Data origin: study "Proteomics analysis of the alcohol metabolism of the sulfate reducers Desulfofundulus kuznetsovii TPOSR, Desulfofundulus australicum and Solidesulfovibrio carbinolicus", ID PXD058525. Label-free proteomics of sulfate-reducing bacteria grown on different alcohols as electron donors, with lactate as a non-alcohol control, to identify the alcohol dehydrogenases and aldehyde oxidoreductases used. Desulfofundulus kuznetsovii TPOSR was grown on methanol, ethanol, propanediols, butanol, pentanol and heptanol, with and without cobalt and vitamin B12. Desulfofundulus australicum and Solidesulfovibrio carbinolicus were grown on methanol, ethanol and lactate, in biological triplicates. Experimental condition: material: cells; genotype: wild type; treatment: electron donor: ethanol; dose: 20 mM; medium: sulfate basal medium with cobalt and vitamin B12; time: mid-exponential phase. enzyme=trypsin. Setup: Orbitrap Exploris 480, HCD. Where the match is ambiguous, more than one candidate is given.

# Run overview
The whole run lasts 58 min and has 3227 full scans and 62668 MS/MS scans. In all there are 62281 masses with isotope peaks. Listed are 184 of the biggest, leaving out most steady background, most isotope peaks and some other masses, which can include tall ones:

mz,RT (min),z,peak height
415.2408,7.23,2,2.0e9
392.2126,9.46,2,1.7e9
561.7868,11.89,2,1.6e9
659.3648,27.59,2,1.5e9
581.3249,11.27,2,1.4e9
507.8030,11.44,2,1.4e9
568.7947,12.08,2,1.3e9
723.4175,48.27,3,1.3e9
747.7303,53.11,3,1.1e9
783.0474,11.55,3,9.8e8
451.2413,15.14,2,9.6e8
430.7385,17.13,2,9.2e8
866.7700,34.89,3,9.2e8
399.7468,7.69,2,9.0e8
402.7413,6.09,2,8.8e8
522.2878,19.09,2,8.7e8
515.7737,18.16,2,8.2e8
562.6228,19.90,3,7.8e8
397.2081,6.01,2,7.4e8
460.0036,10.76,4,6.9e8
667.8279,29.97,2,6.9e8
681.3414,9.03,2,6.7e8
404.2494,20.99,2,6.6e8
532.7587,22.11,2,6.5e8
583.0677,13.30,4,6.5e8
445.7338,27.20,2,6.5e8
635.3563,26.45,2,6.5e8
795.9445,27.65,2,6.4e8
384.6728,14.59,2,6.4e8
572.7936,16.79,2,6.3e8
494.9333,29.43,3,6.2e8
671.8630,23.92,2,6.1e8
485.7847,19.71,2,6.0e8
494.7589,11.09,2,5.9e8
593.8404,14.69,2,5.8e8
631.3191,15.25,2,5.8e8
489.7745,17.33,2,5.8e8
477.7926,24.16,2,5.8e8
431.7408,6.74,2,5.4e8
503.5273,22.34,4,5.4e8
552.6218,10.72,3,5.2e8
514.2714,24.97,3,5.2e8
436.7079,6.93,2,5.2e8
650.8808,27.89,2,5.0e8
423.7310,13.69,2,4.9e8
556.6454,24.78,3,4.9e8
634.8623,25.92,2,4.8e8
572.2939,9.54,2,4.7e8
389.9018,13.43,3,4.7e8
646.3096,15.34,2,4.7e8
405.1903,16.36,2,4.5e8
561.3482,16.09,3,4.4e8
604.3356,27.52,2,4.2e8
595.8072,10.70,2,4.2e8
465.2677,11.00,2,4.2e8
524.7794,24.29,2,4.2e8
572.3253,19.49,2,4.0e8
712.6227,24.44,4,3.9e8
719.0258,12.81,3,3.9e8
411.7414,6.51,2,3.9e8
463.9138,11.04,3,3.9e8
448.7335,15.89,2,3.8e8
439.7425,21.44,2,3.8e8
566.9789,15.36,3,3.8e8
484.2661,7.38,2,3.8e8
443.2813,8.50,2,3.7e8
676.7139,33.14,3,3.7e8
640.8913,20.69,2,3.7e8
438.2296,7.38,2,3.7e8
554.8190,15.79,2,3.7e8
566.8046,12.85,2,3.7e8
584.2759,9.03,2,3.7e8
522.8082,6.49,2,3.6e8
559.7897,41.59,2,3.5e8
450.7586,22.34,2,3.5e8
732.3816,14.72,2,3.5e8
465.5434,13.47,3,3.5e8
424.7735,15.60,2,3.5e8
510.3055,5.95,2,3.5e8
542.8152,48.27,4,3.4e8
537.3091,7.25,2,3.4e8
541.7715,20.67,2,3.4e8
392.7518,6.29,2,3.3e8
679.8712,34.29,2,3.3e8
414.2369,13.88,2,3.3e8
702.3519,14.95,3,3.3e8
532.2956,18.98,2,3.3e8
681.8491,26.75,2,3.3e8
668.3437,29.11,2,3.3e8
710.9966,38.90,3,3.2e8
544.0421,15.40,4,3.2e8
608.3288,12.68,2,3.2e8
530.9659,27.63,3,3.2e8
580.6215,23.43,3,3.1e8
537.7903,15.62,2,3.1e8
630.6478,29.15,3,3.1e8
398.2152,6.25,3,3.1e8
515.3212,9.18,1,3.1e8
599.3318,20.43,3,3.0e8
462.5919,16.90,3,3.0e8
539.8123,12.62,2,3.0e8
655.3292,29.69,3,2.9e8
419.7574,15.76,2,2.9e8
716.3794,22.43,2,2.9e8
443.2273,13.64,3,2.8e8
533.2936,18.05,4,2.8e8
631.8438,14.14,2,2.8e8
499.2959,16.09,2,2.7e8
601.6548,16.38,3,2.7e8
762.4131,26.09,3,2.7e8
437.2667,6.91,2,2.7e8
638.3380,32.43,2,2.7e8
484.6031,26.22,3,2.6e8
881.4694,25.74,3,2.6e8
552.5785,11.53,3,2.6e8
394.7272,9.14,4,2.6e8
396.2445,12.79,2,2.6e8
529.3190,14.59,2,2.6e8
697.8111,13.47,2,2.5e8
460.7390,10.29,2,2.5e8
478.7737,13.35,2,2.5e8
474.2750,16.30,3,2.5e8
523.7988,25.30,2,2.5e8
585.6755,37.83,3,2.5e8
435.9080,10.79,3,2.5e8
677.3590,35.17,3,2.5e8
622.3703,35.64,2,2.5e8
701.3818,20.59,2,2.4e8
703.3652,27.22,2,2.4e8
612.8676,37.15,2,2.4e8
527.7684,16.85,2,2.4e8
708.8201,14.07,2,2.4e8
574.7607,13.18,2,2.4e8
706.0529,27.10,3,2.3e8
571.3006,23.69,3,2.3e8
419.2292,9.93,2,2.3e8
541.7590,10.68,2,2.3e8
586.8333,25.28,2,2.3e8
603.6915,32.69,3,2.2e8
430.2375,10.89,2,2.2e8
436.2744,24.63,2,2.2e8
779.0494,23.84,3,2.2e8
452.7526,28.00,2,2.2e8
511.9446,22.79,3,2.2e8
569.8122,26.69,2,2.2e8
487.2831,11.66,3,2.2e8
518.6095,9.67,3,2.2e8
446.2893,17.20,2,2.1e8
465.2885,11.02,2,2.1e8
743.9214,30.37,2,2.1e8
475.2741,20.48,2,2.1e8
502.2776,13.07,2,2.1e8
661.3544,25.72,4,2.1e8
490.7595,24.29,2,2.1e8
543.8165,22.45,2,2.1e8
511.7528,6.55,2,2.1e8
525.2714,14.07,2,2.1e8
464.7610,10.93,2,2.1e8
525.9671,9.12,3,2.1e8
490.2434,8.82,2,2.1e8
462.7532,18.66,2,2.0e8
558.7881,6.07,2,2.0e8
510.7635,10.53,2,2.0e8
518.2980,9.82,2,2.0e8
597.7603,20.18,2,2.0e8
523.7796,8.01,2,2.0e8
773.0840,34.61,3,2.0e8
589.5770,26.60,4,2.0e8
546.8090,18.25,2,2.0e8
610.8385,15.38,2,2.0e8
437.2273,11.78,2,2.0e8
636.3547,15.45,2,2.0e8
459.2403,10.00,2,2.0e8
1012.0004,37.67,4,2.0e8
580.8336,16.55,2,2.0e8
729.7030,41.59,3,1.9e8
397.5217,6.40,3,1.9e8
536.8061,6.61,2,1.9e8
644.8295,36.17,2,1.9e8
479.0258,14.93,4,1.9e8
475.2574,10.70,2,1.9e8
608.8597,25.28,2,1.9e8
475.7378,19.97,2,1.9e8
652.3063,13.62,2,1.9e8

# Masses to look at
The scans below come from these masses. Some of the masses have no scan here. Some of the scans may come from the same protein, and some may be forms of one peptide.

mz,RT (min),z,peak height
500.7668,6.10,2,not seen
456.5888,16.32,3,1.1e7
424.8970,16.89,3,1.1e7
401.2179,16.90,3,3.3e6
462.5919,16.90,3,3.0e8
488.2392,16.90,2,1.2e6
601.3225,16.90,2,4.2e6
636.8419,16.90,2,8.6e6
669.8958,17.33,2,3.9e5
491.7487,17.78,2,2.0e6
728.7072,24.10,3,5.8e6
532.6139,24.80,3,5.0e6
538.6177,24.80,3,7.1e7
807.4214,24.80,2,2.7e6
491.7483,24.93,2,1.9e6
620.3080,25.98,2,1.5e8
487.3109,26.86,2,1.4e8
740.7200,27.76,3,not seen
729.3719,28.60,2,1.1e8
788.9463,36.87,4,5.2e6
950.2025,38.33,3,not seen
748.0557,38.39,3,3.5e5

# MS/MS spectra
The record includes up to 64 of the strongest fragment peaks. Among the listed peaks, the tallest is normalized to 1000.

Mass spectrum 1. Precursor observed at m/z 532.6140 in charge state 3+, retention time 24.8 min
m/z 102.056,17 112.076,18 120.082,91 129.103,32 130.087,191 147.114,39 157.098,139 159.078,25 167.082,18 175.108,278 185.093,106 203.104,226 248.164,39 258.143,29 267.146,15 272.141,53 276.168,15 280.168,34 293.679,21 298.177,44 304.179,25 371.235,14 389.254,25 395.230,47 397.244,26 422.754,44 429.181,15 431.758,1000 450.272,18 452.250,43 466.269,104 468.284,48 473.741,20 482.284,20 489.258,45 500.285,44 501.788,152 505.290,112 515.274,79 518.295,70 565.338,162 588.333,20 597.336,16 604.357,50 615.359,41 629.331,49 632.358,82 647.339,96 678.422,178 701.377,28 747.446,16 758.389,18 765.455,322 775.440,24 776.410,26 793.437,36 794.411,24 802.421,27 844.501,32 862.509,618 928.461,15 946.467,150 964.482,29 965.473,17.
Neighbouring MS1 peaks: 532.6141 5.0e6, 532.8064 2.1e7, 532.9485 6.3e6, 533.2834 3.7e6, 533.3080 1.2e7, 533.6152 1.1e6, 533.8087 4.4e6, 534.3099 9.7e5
First choice: RFQTVST[Dehydrated]FEEITR
Match confidence: possible
Other possibilities: RFQTVS[Dehydrated]TFEEITR (possible)
These differ only in where the modification sits.
Explained peaks under the best match: 102.06 is E immonium, 120.08 is F immonium, 258.14 is b4-H2O++, 267.15 is b4++, 276.17 is y2, 304.18 is b2, 371.24 is y3-H2O, 389.25 is y3, 473.74 is y8-H2O++, 500.29 is y4-H2O, 515.27 is b4-H2O, 518.30 is y4, 604.36 is a5, 629.33 is y5-H2O, 632.36 is b5, 647.34 is y5, 701.38 is b6-H2O, 776.41 is y6-H2O, 794.41 is y6, 802.42 is b7, 946.47 is y8-H2O, 964.48 is y8

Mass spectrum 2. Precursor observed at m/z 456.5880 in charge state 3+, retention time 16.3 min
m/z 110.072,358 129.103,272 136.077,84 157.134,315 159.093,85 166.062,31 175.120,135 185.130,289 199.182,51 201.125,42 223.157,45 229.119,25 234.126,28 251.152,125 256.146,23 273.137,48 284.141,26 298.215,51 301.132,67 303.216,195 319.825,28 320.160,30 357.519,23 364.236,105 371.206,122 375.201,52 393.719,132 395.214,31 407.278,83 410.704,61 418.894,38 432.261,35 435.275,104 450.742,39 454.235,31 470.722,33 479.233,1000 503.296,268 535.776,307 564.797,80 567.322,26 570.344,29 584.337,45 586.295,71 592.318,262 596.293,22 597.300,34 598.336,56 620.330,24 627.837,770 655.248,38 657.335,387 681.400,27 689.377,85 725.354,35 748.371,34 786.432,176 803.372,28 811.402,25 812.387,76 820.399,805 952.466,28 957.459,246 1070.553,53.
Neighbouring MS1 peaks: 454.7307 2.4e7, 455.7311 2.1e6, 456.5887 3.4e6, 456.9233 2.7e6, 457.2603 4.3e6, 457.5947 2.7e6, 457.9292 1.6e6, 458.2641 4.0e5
First choice: IALLHYAD[Dehydrated]GEKR
Match confidence: likely
Other possibilities: IALLHYADGE[Dehydrated]KR (unlikely)
These differ only in where the modification sits.
Explained peaks under the best match: 110.07 is H immonium, 136.08 is Y immonium, 157.13 is a2, 175.12 is y1, 185.13 is b2, 223.16 is internal-LH-CO, 251.15 is internal-LH, 273.14 is internal-HY-CO, 298.22 is b3, 301.13 is internal-HY, 303.22 is y2, 357.52 is y9+++, 364.24 is internal-LLH, 395.21 is y10+++, 410.70 is y7++, 418.89 is y11+++, 432.26 is y3, 435.28 is internal-ALLH, 470.72 is y8-NH3++, 479.23 is y8++, 535.78 is y9++, 586.30 is y5, 592.32 is y10++, 627.84 is y11++, 657.34 is y6, 803.37 is y7-NH3, 820.40 is y7, 957.46 is y8, 1070.55 is y9

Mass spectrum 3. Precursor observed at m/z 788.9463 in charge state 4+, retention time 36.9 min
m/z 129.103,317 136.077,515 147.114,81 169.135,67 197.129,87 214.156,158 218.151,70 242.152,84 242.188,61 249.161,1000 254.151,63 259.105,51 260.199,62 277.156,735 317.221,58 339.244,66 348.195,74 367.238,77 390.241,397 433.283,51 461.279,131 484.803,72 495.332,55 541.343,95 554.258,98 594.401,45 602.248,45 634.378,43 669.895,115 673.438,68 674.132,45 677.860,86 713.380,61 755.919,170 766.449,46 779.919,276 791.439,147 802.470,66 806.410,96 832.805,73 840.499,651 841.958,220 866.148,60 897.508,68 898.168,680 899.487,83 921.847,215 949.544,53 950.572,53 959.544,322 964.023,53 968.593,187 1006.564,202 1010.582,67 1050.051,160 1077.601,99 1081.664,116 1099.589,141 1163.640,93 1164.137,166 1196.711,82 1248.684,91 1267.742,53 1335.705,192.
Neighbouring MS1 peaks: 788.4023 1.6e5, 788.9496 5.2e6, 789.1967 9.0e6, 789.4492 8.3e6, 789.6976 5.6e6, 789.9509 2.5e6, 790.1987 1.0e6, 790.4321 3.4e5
First choice: YILAPVGIKVGDMITAGDAADIKPGNALQLK
Match confidence: confident
Explained peaks: 129.10 is y1-H2O, 136.08 is Y immonium, 147.11 is y1, 169.14 is internal-PV-CO, 197.13 is internal-PV, 242.19 is y2-H2O, 249.16 is a2, 254.15 is internal-PVG, 260.20 is y2, 277.16 is b2, 339.24 is internal-IKP, 367.24 is internal-PVGI, 390.24 is b3, 433.28 is a4, 461.28 is b4, 484.80 is y9++, 495.33 is internal-PVGIK, 541.34 is y10++, 594.40 is internal-PVGIKV, 634.38 is y12++, 669.90 is y13++, 755.92 is y15++, 791.44 is y16++, 840.50 is y8, 841.96 is y17++, 898.17 is y27+++, 899.49 is b18-NH3++, 921.85 is y28+++, 959.54 is y29+++, 964.02 is y19++, 968.59 is y9, 1050.05 is y21++, 1099.59 is y22++, 1163.64 is y23++, 1164.14 is y23++ 13C, 1196.71 is y11, 1248.68 is y25++, 1267.74 is y12
Looks chimeric with: QISGNAGFEGSIVVAK (2+, m/z 788.92): 218.15 is y2, 242.15 is b2, 317.22 is y3, 802.47 is y8, 949.54 is y9, 1006.56 is y10, 1077.60 is y11, 1335.71 is y14

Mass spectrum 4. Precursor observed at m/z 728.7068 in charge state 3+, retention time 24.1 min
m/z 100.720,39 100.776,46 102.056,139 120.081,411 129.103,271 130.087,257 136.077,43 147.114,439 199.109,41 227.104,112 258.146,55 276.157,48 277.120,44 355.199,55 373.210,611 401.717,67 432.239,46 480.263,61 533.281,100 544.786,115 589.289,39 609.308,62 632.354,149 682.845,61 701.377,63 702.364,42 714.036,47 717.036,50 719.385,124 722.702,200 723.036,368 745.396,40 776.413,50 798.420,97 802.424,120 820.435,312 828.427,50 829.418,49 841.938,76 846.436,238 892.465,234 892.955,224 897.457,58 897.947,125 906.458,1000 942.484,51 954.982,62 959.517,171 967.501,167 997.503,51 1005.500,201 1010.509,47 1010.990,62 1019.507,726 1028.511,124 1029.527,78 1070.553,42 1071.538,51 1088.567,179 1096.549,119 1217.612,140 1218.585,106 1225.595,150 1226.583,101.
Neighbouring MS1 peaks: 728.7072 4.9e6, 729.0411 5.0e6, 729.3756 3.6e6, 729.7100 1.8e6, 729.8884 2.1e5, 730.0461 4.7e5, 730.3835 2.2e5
First choice: RFQTVSTFEEITRSEPEK
Match confidence: confident
Explained peaks: 102.06 is E immonium, 120.08 is F immonium, 129.10 is y1-H2O, 130.09 is y1-NH3, 147.11 is y1, 199.11 is internal-EP-CO, 227.10 is internal-EP, 258.15 is y2-H2O, 276.16 is y2, 277.12 is internal-FE, 355.20 is y3-H2O, 373.21 is y3, 401.72 is b7-H2O++, 432.24 is b3, 480.26 is y8++, 533.28 is b4, 544.79 is y9++, 589.29 is y5, 609.31 is y10++, 632.35 is b5, 682.85 is y11++, 701.38 is b6-H2O, 702.36 is b6-NH3, 719.39 is b6, 722.70 is precursor-H2O+++, 723.04 is precursor-NH3+++, 745.40 is y6, 798.42 is b13++, 802.42 is b7-H2O, 820.44 is b7, 828.43 is y7-H2O, 829.42 is y7-NH3, 841.94 is b14++, 846.44 is y7, 897.46 is b15-H2O++, 897.95 is b15-NH3++, 906.46 is b15++, 942.48 is y8-NH3, 954.98 is b16++, 959.52 is y8, 967.50 is b8, 1005.50 is y17-H2O++, 1010.51 is b17-H2O++, 1010.99 is b17-NH3++, 1019.51 is b17++, 1070.55 is y9-H2O, 1071.54 is y9-NH3, 1088.57 is y9, 1096.55 is b9, 1217.61 is y10, 1225.60 is b10

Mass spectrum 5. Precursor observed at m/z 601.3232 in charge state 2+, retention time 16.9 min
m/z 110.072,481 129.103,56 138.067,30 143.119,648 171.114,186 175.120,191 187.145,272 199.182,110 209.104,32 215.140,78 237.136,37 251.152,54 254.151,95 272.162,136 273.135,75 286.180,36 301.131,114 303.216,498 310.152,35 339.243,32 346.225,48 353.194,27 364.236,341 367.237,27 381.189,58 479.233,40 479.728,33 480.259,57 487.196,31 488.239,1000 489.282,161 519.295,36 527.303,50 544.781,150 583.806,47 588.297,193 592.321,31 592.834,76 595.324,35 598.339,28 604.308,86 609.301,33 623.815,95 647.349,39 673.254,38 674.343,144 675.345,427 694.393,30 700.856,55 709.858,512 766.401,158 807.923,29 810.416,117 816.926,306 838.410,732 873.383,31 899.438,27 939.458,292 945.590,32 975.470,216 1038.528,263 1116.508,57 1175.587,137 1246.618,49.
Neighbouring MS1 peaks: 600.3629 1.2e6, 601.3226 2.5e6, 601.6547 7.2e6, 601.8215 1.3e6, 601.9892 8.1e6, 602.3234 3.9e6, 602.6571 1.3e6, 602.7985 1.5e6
First choice: LLHYADGEKR
Match confidence: confident
Explained peaks: 110.07 is H immonium, 175.12 is y1, 199.18 is a2, 251.15 is internal-LH, 273.14 is internal-HY-CO, 301.13 is internal-HY, 303.22 is y2, 346.23 is b3-H2O, 364.24 is b3, 479.23 is y8-H2O++, 479.73 is y8-NH3++, 487.20 is internal-HYAD, 488.24 is y8++, 489.28 is y4, 527.30 is b4, 544.78 is y9++, 592.32 is precursor-H2O++, 598.34 is b5, 604.31 is y5, 675.35 is y6, 838.41 is y7, 899.44 is b8, 975.47 is y8

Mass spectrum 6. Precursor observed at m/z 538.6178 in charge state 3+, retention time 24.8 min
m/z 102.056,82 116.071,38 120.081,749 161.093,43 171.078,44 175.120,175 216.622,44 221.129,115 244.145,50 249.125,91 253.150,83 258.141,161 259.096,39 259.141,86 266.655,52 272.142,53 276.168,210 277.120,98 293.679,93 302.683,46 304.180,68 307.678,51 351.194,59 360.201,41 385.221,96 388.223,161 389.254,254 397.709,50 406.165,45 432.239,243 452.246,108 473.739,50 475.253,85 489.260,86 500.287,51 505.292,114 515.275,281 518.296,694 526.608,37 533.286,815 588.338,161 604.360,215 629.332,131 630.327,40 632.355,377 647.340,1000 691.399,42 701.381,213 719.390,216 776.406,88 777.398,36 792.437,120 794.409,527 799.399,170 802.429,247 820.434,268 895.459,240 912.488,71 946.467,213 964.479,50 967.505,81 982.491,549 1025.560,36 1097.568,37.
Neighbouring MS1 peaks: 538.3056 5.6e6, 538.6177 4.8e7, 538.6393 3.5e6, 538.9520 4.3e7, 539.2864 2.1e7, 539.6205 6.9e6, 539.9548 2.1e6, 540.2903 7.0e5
Relative to scan 4, this peptide measures about 570.27 Da lighter. Shared peaks include that scan's b3, b4, b5, b6, b7 and b8. Shifted by that mass, divided by the ion's charge: scan 4's y7 to 276.17 (y2 here), y8 to 389.25 (y3 here), y9 to 518.30 (y4 here), y10 to 647.34 (y5 here), y11++ to 397.71 (y6++ here).
First choice: RFQTVSTFEEITR
Match confidence: confident
Explained peaks: 102.06 is E immonium, 120.08 is F immonium, 175.12 is y1, 216.62 is b3++, 221.13 is internal-TF-CO, 249.13 is internal-TF, 258.14 is b4-H2O++, 259.10 is internal-EE, 259.14 is y2-NH3, 276.17 is y2, 277.12 is internal-FE, 304.18 is b2, 307.68 is b5-H2O++, 351.19 is b6-H2O++, 360.20 is b6++, 389.25 is y3, 397.71 is y6++, 406.17 is internal-FEE, 432.24 is b3, 475.25 is b8-H2O++, 500.29 is y4-H2O, 505.29 is a4, 515.28 is b4-H2O, 518.30 is y4, 533.29 is b4, 604.36 is a5, 629.33 is y5-H2O, 632.36 is b5, 647.34 is y5, 701.38 is b6-H2O, 719.39 is b6, 776.41 is y6-H2O, 792.44 is a7, 794.41 is y6, 802.43 is b7-H2O, 820.43 is b7, 895.46 is y7, 964.48 is y8-H2O, 967.51 is b8, 982.49 is y8
Looks chimeric with: RIDPTTDLLISPGSK (3+, m/z 538.31): 385.22 is b3, 388.22 is y4, 588.34 is y6, 799.40 is b7, 912.49 is b8

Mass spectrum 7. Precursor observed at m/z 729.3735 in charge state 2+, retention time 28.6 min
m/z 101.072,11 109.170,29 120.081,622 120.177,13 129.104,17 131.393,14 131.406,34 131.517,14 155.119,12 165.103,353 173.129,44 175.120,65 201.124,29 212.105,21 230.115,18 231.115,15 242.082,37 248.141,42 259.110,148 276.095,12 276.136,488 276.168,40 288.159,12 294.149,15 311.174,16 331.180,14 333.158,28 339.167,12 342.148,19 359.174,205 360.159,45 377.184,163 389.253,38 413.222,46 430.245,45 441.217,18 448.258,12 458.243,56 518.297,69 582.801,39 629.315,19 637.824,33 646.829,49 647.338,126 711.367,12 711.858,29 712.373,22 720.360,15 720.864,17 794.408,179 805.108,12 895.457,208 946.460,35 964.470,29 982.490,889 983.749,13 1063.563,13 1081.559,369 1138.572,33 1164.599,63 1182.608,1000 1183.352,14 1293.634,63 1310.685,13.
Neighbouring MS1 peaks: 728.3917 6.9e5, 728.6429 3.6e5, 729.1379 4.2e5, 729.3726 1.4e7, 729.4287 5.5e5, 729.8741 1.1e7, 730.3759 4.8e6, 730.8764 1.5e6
Compared with scan 6, this peptide measures about 156.10 Da lighter. Shared peaks include that scan's y1, y2, y3, y4, y5, y6, y7 and y8. Shifted by that mass: that scan's b3 to 276.14 (b2 here), b4 to 377.18 (b3 here).
First choice: FQTVSTFEEITR
Match confidence: confident
Explained peaks: 101.07 is Q immonium, 120.08 is F immonium, 173.13 is internal-TV-CO, 175.12 is y1, 201.12 is internal-TV, 212.11 is internal-QT-H2O, 230.12 is internal-QT, 248.14 is a2, 259.11 is b2-NH3, 276.14 is b2, 276.17 is y2, 288.16 is internal-TVS, 359.17 is b3-H2O, 360.16 is b3-NH3, 377.18 is b3, 389.25 is y3, 458.24 is b4-H2O, 518.30 is y4, 582.80 is y10-H2O++, 646.83 is y11-H2O++, 647.34 is y5, 720.36 is precursor-H2O++, 720.86 is precursor-NH3++, 794.41 is y6, 895.46 is y7, 964.47 is y8-H2O, 982.49 is y8, 1081.56 is y9, 1164.60 is y10-H2O, 1182.61 is y10, 1293.63 is y11-NH3

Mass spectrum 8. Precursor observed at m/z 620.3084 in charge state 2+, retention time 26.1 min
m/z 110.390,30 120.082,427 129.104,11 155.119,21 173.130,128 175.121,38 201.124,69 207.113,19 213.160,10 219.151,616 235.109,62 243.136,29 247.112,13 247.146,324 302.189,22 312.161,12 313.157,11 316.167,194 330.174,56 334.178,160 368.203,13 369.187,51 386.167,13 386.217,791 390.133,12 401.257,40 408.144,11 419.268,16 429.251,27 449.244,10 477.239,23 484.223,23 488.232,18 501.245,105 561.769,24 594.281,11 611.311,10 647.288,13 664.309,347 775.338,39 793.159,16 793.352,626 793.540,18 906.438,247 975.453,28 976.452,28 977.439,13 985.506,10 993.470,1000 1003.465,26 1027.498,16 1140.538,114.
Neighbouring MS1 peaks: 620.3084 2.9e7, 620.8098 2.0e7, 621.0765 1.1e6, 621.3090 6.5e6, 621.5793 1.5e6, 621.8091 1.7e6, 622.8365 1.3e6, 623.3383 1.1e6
First choice: VFSIEYDPNR
Match confidence: confident
Explained peaks: 120.08 is F immonium, 173.13 is internal-SI-CO, 175.12 is y1, 201.12 is internal-SI, 207.11 is internal-FS-CO, 219.15 is a2, 235.11 is internal-FS, 243.14 is internal-IE, 247.15 is b2, 316.17 is b3-H2O, 334.18 is b3, 368.20 is y3-H2O, 369.19 is y3-NH3, 386.22 is y3, 390.13 is internal-EYD-H2O, 408.14 is internal-EYD, 429.25 is b4-H2O, 477.24 is internal-FSIE, 484.22 is y4-NH3, 488.23 is y8-H2O++, 501.25 is y4, 561.77 is y9-H2O++, 647.29 is y5-NH3, 664.31 is y5, 775.34 is y6-H2O, 793.35 is y6, 906.44 is y7, 975.45 is y8-H2O, 976.45 is y8-NH3, 993.47 is y8, 1140.54 is y9

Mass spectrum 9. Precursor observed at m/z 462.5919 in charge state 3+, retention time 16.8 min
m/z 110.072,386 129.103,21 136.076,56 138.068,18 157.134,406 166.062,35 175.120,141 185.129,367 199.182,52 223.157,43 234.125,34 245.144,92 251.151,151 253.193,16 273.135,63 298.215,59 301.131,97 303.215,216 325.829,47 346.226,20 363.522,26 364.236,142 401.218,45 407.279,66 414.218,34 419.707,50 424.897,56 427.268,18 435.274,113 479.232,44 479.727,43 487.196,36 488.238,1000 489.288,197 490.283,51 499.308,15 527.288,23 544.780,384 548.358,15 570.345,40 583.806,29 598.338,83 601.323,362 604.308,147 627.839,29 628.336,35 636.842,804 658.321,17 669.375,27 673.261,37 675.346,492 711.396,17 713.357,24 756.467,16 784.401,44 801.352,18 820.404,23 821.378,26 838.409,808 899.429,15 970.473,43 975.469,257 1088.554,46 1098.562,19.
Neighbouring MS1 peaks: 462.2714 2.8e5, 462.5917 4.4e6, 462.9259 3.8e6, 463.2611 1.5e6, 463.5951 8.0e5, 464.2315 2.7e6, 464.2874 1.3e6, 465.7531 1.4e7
Compared with scan 5, this peptide measures about 184.12 Da heavier. The two peak together, so the shorter may have broken off the longer in the ion source. Shared peaks include scan 5's y1, y2, y5, y6, y7, y8, y8++ and y9++. Shifted by that mass: that scan's b3 to 548.36 (b5 here).
First choice: IALLHYADGEKR
Match confidence: confident
Explained peaks: 110.07 is H immonium, 136.08 is Y immonium, 157.13 is a2, 175.12 is y1, 185.13 is b2, 223.16 is internal-LH-CO, 245.14 is y4++, 251.15 is internal-LH, 273.14 is internal-HY-CO, 298.22 is b3, 301.13 is internal-HY, 303.22 is y2, 363.52 is y9+++, 364.24 is internal-LLH, 401.22 is y10+++, 414.22 is internal-LHY, 419.71 is y7++, 424.90 is y11+++, 435.27 is internal-ALLH, 479.23 is y8-H2O++, 479.73 is y8-NH3++, 487.20 is internal-HYAD, 488.24 is y8++, 544.78 is y9++, 548.36 is b5, 601.32 is y10++, 604.31 is y5, 627.84 is y11-H2O++, 628.34 is y11-H2O++ 13C, 636.84 is y11++, 658.32 is y6-NH3, 675.35 is y6, 820.40 is y7-H2O, 821.38 is y7-NH3, 838.41 is y7, 975.47 is y8, 1088.55 is y9

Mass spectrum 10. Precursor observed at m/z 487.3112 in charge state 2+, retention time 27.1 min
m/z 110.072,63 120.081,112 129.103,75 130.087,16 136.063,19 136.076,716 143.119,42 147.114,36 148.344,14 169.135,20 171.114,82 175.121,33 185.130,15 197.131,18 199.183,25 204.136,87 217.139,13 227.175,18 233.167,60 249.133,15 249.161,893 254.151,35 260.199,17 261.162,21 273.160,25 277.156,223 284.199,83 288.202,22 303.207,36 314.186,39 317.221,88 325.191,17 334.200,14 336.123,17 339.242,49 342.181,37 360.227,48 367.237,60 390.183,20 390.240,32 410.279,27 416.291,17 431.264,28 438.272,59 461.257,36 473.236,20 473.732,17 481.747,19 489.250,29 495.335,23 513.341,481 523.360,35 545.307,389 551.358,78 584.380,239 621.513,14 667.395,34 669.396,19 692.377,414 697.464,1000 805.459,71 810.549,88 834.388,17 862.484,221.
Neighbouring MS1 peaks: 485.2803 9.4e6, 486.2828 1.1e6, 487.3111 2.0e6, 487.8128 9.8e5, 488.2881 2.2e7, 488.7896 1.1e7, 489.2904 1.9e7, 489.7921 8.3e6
Relative to scan 3, the neutral mass is about 2179.15 Da lighter. Recurring here: that scan's b2, b3, y1 and y2.
First choice: YILAPVGIK
Match confidence: confident
Explained peaks: 129.10 is y1-H2O, 130.09 is y1-NH3, 136.08 is Y immonium, 143.12 is internal-GI-CO, 147.11 is y1, 169.14 is internal-PV-CO, 171.11 is internal-GI, 185.13 is internal-LA, 197.13 is internal-PV, 199.18 is internal-IL-CO, 227.18 is internal-IL, 249.16 is a2, 254.15 is internal-PVG, 260.20 is y2, 277.16 is b2, 317.22 is y3, 325.19 is internal-APVG, 367.24 is internal-PVGI, 390.24 is b3, 416.29 is y4, 513.34 is y5, 584.38 is y6, 697.46 is y7, 810.55 is y8

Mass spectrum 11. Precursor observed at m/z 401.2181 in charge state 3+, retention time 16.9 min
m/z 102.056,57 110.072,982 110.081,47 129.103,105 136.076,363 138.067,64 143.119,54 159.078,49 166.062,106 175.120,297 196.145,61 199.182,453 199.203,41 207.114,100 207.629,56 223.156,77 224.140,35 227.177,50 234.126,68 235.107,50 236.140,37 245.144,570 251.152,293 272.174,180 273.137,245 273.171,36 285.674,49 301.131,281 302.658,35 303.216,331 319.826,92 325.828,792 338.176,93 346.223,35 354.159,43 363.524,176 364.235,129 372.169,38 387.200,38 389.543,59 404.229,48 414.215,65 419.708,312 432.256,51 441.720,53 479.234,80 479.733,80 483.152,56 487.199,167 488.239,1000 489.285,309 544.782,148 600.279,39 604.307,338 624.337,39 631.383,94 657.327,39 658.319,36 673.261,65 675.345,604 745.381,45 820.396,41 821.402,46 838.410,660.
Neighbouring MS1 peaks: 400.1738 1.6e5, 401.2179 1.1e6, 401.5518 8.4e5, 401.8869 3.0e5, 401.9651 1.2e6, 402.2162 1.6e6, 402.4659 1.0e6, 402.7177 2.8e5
Same neutral mass as scan 5, in a different charge state and at about the same time. Recurring here: that scan's y1, y2, y4, y5, y6, y7, y8++ and y9++.
First choice: LLHYADGEKR
Match confidence: confident
Explained peaks: 102.06 is E immonium, 110.07 is H immonium, 136.08 is Y immonium, 175.12 is y1, 199.18 is a2, 207.11 is internal-YA-CO, 207.63 is y3-H2O++, 223.16 is internal-LH-CO, 227.18 is b2, 235.11 is internal-YA, 236.14 is y4-H2O++, 245.14 is y4++, 251.15 is internal-LH, 273.14 is internal-HY-CO, 301.13 is internal-HY, 302.66 is y5++, 303.22 is y2, 325.83 is y8+++, 338.18 is y6++, 346.22 is b3-H2O, 363.52 is y9+++, 364.24 is b3, 372.17 is internal-HYA, 414.22 is internal-LHY, 419.71 is y7++, 432.26 is y3, 479.23 is y8-H2O++, 479.73 is y8-H2O++ 13C, 487.20 is internal-HYAD, 488.24 is y8++, 489.29 is y4, 544.78 is y9++, 604.31 is y5, 657.33 is y6-H2O, 658.32 is y6-NH3, 675.35 is y6, 820.40 is y7-H2O, 838.41 is y7

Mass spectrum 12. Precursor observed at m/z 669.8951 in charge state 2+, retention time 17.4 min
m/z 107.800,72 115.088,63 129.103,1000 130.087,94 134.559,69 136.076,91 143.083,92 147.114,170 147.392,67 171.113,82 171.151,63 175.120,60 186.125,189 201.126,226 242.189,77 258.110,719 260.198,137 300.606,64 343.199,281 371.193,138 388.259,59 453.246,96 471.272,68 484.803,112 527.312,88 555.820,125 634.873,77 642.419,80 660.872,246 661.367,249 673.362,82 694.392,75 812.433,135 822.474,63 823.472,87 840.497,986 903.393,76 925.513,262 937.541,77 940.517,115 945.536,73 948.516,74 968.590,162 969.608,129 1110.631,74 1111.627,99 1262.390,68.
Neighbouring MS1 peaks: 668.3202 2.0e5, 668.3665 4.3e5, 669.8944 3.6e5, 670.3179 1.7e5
Relative to scan 3, the neutral mass is about 1813.98 Da lighter. Shared peaks include scan 3's y1, y2, y8, y9 and y9++.
First choice: AADIKPGNALQLK
Match confidence: confident
Explained peaks: 115.09 is a2, 129.10 is y1-H2O, 130.09 is y1-NH3, 143.08 is b2, 147.11 is y1, 242.19 is y2-H2O, 258.11 is b3, 260.20 is y2, 343.20 is a4, 371.19 is b4, 388.26 is y3, 453.25 is internal-PGNAL, 484.80 is y9++, 661.37 is precursor-NH3++, 823.47 is y8-NH3, 840.50 is y8, 968.59 is y9

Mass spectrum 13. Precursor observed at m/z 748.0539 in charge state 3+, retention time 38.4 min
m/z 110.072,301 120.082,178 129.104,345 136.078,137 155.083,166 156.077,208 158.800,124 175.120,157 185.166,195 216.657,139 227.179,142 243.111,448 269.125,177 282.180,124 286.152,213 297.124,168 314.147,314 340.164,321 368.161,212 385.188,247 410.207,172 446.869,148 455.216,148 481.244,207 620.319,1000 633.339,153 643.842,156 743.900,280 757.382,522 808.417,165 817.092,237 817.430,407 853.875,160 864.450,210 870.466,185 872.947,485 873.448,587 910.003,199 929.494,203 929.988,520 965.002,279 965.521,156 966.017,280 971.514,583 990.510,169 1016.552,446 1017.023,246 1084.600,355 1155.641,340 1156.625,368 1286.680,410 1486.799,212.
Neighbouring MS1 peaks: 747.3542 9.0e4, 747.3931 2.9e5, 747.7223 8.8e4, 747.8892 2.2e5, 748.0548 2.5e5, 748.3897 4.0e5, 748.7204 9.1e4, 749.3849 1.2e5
First choice: AGNAALEETVMALTLHPGQYR
Match confidence: confident
Explained peaks: 110.07 is H immonium, 136.08 is Y immonium, 155.08 is internal-PG, 175.12 is y1, 243.11 is b3, 286.15 is a4, 297.12 is b4-NH3, 314.15 is b4, 368.16 is b5-NH3, 385.19 is b5, 481.24 is b6-NH3, 620.32 is y5, 643.84 is y11++, 743.90 is y13++, 757.38 is y6, 808.42 is y14++, 870.47 is y7, 872.95 is y15++, 873.45 is y15++ 13C, 929.49 is y16++, 965.00 is y17++, 971.51 is y8, 1084.60 is y9, 1155.64 is y10, 1286.68 is y11, 1486.80 is y13

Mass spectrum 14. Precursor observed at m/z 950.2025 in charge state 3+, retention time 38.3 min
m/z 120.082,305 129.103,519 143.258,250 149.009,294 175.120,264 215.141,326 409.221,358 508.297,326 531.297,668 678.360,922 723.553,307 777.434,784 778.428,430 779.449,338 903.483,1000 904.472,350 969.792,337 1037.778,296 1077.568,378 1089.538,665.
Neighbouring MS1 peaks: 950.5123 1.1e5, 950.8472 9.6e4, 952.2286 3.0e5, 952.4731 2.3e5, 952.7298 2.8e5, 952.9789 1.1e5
First choice: unknown

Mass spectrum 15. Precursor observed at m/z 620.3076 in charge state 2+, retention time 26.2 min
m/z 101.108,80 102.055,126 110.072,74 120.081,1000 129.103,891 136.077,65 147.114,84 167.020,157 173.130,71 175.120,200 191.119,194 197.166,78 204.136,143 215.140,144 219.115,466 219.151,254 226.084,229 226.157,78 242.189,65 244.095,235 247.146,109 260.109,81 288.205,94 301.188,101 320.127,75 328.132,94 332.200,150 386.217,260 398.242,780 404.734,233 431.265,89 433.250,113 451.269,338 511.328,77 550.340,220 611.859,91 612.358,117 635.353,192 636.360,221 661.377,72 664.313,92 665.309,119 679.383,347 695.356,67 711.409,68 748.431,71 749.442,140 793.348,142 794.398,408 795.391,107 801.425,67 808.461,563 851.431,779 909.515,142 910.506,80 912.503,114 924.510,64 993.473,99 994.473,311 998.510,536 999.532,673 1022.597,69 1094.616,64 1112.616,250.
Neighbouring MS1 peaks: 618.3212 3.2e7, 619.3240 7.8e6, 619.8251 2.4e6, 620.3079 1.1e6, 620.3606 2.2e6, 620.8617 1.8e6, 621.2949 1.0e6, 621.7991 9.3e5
The same precursor as scan 8 and at about the same time. Shared peaks include scan 8's b2, y1, y3, y5, y6 and y8.
First choice: VFSIEYDPNR
Match confidence: confident
Explained peaks: 102.06 is E immonium, 120.08 is F immonium, 136.08 is Y immonium, 175.12 is y1, 219.15 is a2, 247.15 is b2, 386.22 is y3, 664.31 is y5, 793.35 is y6, 993.47 is y8
Looks chimeric with: FALTPAELPPGK (2+, m/z 620.85): 147.11 is y1, 204.14 is y2, 219.12 is b2, 301.19 is y3, 332.20 is b3, 398.24 is y4, 433.25 is b4, 511.33 is y5, 711.41 is y7, 808.46 is y8, 909.52 is y9, 1022.60 is y10

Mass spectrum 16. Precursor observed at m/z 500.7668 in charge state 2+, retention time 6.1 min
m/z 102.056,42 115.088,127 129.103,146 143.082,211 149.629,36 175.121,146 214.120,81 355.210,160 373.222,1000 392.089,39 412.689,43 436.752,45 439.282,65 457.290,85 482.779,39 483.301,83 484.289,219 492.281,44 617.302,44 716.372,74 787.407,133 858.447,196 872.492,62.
First choice: AAAAVRQDGAA
Match confidence: probable
Explained peaks: 115.09 is a2, 143.08 is b2, 214.12 is b3, 617.30 is y6, 716.37 is y7, 787.41 is y8, 858.45 is y9

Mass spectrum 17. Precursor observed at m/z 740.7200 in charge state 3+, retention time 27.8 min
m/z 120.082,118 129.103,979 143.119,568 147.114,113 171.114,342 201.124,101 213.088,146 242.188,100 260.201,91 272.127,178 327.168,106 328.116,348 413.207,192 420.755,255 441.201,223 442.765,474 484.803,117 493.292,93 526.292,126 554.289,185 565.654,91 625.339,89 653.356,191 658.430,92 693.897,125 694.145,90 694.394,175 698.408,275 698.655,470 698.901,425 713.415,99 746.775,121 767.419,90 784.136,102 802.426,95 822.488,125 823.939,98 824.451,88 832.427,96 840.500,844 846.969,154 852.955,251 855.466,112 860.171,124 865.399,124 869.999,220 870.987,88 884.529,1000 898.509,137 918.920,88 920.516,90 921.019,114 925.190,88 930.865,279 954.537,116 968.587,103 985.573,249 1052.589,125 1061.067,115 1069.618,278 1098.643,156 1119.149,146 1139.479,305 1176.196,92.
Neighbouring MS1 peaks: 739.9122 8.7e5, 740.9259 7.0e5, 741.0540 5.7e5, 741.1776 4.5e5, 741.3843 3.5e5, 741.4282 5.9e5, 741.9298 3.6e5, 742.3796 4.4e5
First choice: VGDMITAGDAADIKPGNALQLK plus a sodium ion in place of a proton (+21.982 Da), site not determined
Match confidence: possible
Explained peaks: 129.10 is a2, 147.11 is y1, 242.19 is y2-H2O, 260.20 is y2, 272.13 is b3, 420.76 is y8++, 484.80 is y9++, 802.43 is y16++, 840.50 is y8, 852.96 is y17++, 968.59 is y9, 1139.48 is b12

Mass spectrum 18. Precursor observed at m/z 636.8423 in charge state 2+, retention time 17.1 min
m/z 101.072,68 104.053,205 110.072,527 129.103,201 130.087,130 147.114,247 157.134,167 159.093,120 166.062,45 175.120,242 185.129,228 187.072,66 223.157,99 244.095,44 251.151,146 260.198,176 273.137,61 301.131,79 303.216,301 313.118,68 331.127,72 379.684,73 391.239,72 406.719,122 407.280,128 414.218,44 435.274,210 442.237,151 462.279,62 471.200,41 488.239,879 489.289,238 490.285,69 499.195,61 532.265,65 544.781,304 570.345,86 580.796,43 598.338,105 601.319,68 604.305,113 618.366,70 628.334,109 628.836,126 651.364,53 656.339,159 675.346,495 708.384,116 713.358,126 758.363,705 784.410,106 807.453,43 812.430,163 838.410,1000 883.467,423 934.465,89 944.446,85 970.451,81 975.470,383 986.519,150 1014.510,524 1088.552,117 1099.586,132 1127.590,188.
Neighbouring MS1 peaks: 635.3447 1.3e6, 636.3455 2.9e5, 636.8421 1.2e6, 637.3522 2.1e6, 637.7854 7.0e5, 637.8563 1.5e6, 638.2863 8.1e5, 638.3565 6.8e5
Relative to scan 11, this peptide measures about 71.04 Da heavier. The two peak together, so the shorter may have broken off the longer in the ion source. Shared peaks include scan 11's y1, y2, y5, y6, y7, y8++ and y9++. Moved by the same mass: that scan's b3 to 435.27 (b4 here).
First choice: ALLHYADGEKR
Match confidence: confident
Explained peaks: 110.07 is H immonium, 157.13 is a2, 175.12 is y1, 185.13 is b2, 187.07 is internal-AD, 223.16 is internal-LH-CO, 244.10 is internal-ADG, 251.15 is internal-LH, 273.14 is internal-HY-CO, 301.13 is internal-HY, 303.22 is y2, 407.28 is a4, 414.22 is internal-LHY, 435.27 is b4, 488.24 is y8++, 544.78 is y9++, 570.35 is a5, 598.34 is b5, 601.32 is y10++, 604.31 is y5, 628.33 is precursor-NH3++, 628.84 is precursor-NH3++ 13C, 651.36 is b6-H2O, 675.35 is y6, 784.41 is b7, 838.41 is y7, 975.47 is y8, 1088.55 is y9

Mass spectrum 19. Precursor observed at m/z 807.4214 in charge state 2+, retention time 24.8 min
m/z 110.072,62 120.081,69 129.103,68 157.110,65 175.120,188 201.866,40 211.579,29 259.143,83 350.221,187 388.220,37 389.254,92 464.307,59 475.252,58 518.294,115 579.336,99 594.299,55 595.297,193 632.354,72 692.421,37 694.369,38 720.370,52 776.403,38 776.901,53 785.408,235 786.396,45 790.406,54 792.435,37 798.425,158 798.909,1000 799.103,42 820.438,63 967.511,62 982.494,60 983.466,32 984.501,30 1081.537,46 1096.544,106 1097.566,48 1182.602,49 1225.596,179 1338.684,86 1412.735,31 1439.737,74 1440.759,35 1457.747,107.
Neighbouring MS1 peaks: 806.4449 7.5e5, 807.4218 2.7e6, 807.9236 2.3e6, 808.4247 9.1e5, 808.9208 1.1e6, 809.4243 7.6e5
The same neutral mass as scan 6, at another charge and at about the same time. The peaks in common include scan 6's b5, b7, b8, y1, y3, y4 and y8.
First choice: RFQTVSTFEEITR
Match confidence: confident
Explained peaks: 120.08 is F immonium, 157.11 is y1-H2O, 175.12 is y1, 259.14 is y2-NH3, 389.25 is y3, 475.25 is b8-H2O++, 518.29 is y4, 632.35 is b5, 720.37 is b12++, 776.40 is y6-H2O, 798.43 is precursor-H2O++, 798.91 is precursor-NH3++, 820.44 is b7, 967.51 is b8, 982.49 is y8, 1081.54 is y9, 1096.54 is b9, 1182.60 is y10, 1225.60 is b10, 1338.68 is b11, 1439.74 is b12, 1457.75 is y12

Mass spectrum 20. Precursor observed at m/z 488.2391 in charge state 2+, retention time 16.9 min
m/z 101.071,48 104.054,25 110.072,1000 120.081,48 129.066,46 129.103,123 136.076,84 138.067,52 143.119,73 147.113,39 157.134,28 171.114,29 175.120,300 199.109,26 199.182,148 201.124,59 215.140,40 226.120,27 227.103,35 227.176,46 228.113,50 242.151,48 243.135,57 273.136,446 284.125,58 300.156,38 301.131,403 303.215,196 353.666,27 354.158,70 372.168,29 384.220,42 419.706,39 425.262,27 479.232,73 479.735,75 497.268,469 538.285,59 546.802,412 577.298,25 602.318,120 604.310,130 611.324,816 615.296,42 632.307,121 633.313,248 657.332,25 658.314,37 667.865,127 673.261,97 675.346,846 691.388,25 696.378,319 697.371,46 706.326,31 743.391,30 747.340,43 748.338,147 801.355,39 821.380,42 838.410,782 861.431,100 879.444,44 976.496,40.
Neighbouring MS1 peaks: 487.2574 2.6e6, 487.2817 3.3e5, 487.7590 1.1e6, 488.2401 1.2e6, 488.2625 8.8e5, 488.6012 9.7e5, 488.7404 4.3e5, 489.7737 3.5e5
Relative to scan 5, this peptide measures about 226.17 Da lighter. The two peak together, so the shorter may have broken off the longer in the ion source. Recurring here: that scan's y1, y2, y5, y6 and y7. Moved by the same mass: that scan's b4 to 301.13 (b2 here), b5 to 372.17 (b3 here), b8 to 673.26 (b6 here).
First choice: HYADGEKR
Match confidence: probable
Explained peaks: 110.07 is H immonium, 136.08 is Y immonium, 175.12 is y1, 273.14 is a2, 301.13 is b2, 303.22 is y2, 354.16 is b3-H2O, 372.17 is b3, 419.71 is y7++, 479.23 is precursor-H2O++, 479.74 is precursor-H2O++ 13C, 604.31 is y5, 657.33 is y6-H2O, 658.31 is y6-NH3, 673.26 is b6, 675.35 is y6, 801.36 is b7, 821.38 is y7-NH3, 838.41 is y7

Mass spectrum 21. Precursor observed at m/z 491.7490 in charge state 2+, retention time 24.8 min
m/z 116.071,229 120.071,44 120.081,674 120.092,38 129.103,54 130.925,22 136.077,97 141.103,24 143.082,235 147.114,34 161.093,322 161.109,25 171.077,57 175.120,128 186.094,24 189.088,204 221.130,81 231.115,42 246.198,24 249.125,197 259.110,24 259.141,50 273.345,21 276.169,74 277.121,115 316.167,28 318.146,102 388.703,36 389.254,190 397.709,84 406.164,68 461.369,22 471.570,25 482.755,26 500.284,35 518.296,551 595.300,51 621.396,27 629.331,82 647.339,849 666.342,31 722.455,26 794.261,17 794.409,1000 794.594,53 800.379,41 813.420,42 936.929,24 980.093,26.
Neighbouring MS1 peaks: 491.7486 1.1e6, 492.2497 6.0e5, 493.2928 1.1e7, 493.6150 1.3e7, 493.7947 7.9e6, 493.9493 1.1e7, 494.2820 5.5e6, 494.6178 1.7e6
Compared with scan 7, the neutral mass is about 475.25 Da lighter. The peaks in common include scan 7's y1, y2, y3, y4, y5 and y6.
First choice: STFEEITR
Match confidence: confident
Explained peaks: 120.08 is F immonium, 161.09 is a2, 171.08 is b2-H2O, 175.12 is y1, 189.09 is b2, 221.13 is internal-TF-CO, 231.12 is internal-TF-H2O, 249.13 is internal-TF, 259.11 is internal-FE-H2O, 259.14 is y2-NH3, 276.17 is y2, 277.12 is internal-FE, 318.15 is b3-H2O, 388.70 is y6-H2O++, 389.25 is y3, 397.71 is y6++, 406.16 is internal-FEE, 500.28 is y4-H2O, 518.30 is y4, 629.33 is y5-H2O, 647.34 is y5, 794.41 is y6

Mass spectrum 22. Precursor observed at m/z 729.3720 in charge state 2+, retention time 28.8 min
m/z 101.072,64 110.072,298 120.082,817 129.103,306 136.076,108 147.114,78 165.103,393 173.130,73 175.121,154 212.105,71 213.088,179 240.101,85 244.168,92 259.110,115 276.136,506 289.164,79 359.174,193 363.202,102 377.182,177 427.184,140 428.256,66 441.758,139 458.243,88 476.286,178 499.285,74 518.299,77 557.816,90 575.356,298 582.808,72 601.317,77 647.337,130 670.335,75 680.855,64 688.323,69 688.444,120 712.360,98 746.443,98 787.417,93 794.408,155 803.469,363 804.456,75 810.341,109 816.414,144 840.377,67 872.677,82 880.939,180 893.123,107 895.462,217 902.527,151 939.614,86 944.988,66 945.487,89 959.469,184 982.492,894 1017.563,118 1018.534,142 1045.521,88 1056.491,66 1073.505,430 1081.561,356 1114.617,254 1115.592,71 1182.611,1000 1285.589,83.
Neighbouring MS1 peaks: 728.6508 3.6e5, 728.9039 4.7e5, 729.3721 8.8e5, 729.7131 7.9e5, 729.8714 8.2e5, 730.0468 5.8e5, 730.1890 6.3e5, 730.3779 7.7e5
The same precursor as scan 7 and at about the same time. Recurring here: scan 7's y1, y4, y5, y6, y7, y8, y9 and y10.
First choice: FQTVSTFEEITR
Match confidence: confident
Explained peaks: 101.07 is Q immonium, 120.08 is F immonium, 175.12 is y1, 259.11 is b2-NH3, 276.14 is b2, 359.17 is b3-H2O, 377.18 is b3, 458.24 is b4-H2O, 518.30 is y4, 582.81 is y10-H2O++, 647.34 is y5, 794.41 is y6, 895.46 is y7, 982.49 is y8, 1081.56 is y9, 1182.61 is y10
Looks chimeric with: ARPEFSVDGNPDVDIVISTR (3+, m/z 729.71): 363.20 is y3, 476.29 is y4, 575.36 is y5, 601.32 is b5, 688.44 is y6, 787.42 is b7, 803.47 is y7, 959.47 is b9, 1017.56 is y9, 1073.51 is b10, 1114.62 is y10, 1285.59 is b12

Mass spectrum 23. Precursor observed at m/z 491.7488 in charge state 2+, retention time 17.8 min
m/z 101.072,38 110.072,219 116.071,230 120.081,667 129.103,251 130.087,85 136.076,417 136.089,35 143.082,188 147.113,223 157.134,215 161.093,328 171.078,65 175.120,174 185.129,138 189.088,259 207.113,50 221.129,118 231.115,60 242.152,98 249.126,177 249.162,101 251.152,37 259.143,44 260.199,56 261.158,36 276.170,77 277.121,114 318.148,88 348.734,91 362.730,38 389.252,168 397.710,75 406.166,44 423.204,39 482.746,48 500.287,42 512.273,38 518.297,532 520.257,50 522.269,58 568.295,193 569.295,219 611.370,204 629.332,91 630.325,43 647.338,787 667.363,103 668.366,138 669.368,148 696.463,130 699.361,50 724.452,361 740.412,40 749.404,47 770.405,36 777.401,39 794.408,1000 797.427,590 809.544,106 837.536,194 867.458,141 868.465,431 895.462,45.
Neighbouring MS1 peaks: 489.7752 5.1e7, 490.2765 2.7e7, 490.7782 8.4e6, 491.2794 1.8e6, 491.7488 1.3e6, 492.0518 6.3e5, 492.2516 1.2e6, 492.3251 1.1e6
Same precursor as scan 21, but 7 min earlier. Shared peaks include scan 21's b2, y1, y2, y3, y4, y5, y6 and y6++.
First choice: STFEEITR
Match confidence: confident
Explained peaks: 120.08 is F immonium, 161.09 is a2, 171.08 is b2-H2O, 175.12 is y1, 189.09 is b2, 221.13 is internal-TF-CO, 231.12 is internal-TF-H2O, 249.13 is internal-TF, 259.14 is y2-NH3, 276.17 is y2, 277.12 is internal-FE, 318.15 is b3-H2O, 389.25 is y3, 397.71 is y6++, 406.17 is internal-FEE, 482.75 is precursor-H2O++, 500.29 is y4-H2O, 518.30 is y4, 629.33 is y5-H2O, 647.34 is y5, 794.41 is y6, 895.46 is y7

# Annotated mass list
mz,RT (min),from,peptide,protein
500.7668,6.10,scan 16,AAAAVRQDGAA,2-isopropylmalate synthase (A0A4P6HK72)
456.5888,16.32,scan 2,IALLHYAD[Dehydrated]GEKR (site uncertain),rplB
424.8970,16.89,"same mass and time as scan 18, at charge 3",ALLHYADGEKR,rplB
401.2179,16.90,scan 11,LLHYADGEKR,rplB
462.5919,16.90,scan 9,IALLHYADGEKR,rplB
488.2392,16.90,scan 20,HYADGEKR,rplB
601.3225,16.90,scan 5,LLHYADGEKR,rplB
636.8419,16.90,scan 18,ALLHYADGEKR,rplB
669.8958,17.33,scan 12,AADIKPGNALQLK,rplB
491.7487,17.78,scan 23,STFEEITR,rplB
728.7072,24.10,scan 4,RFQTVSTFEEITRSEPEK,rplB
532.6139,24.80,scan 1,RFQTVST[Dehydrated]FEEITR (site uncertain),rplB
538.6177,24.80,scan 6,RFQTVSTFEEITR,rplB
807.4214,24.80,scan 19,RFQTVSTFEEITR,rplB
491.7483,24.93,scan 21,STFEEITR,rplB
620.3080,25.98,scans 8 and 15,VFSIEYDPNR,rplB
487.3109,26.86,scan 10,YILAPVGIK,rplB
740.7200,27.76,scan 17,VGDMITAGDAADIKPGNALQLK with a sodium ion in place of a proton (+21.982 Da); the site is not settled (only a guess),"rplB, if the peptide is right"
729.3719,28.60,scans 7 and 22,FQTVSTFEEITR,rplB
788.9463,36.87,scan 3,YILAPVGIKVGDMITAGDAADIKPGNALQLK,rplB
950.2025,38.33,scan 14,unknown,-
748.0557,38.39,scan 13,AGNAALEETVMALTLHPGQYR,2-isopropylmalate synthase (A0A4P6HK72)

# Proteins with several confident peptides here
- Scans 1, 2, 3, 4, 5, 6, 7, 8, 9, 10, 11, 12, 15, 18, 19, 20, 21, 22 and 23: 12 peptides of Large ribosomal subunit protein uL2 (rplB, A0A4P6HQK7, Solidesulfovibrio carbinolicus). These scans cover residues 14-31, 78-87 and 91-133 of its 276 residues. Scan 17 may belong here too.
- Scans 13 and 16: 2 peptides of 2-isopropylmalate synthase (C3Y92_10010, A0A4P6HK72, Solidesulfovibrio carbinolicus). These scans cover residues 246-266 and 388-398 of its 398 residues.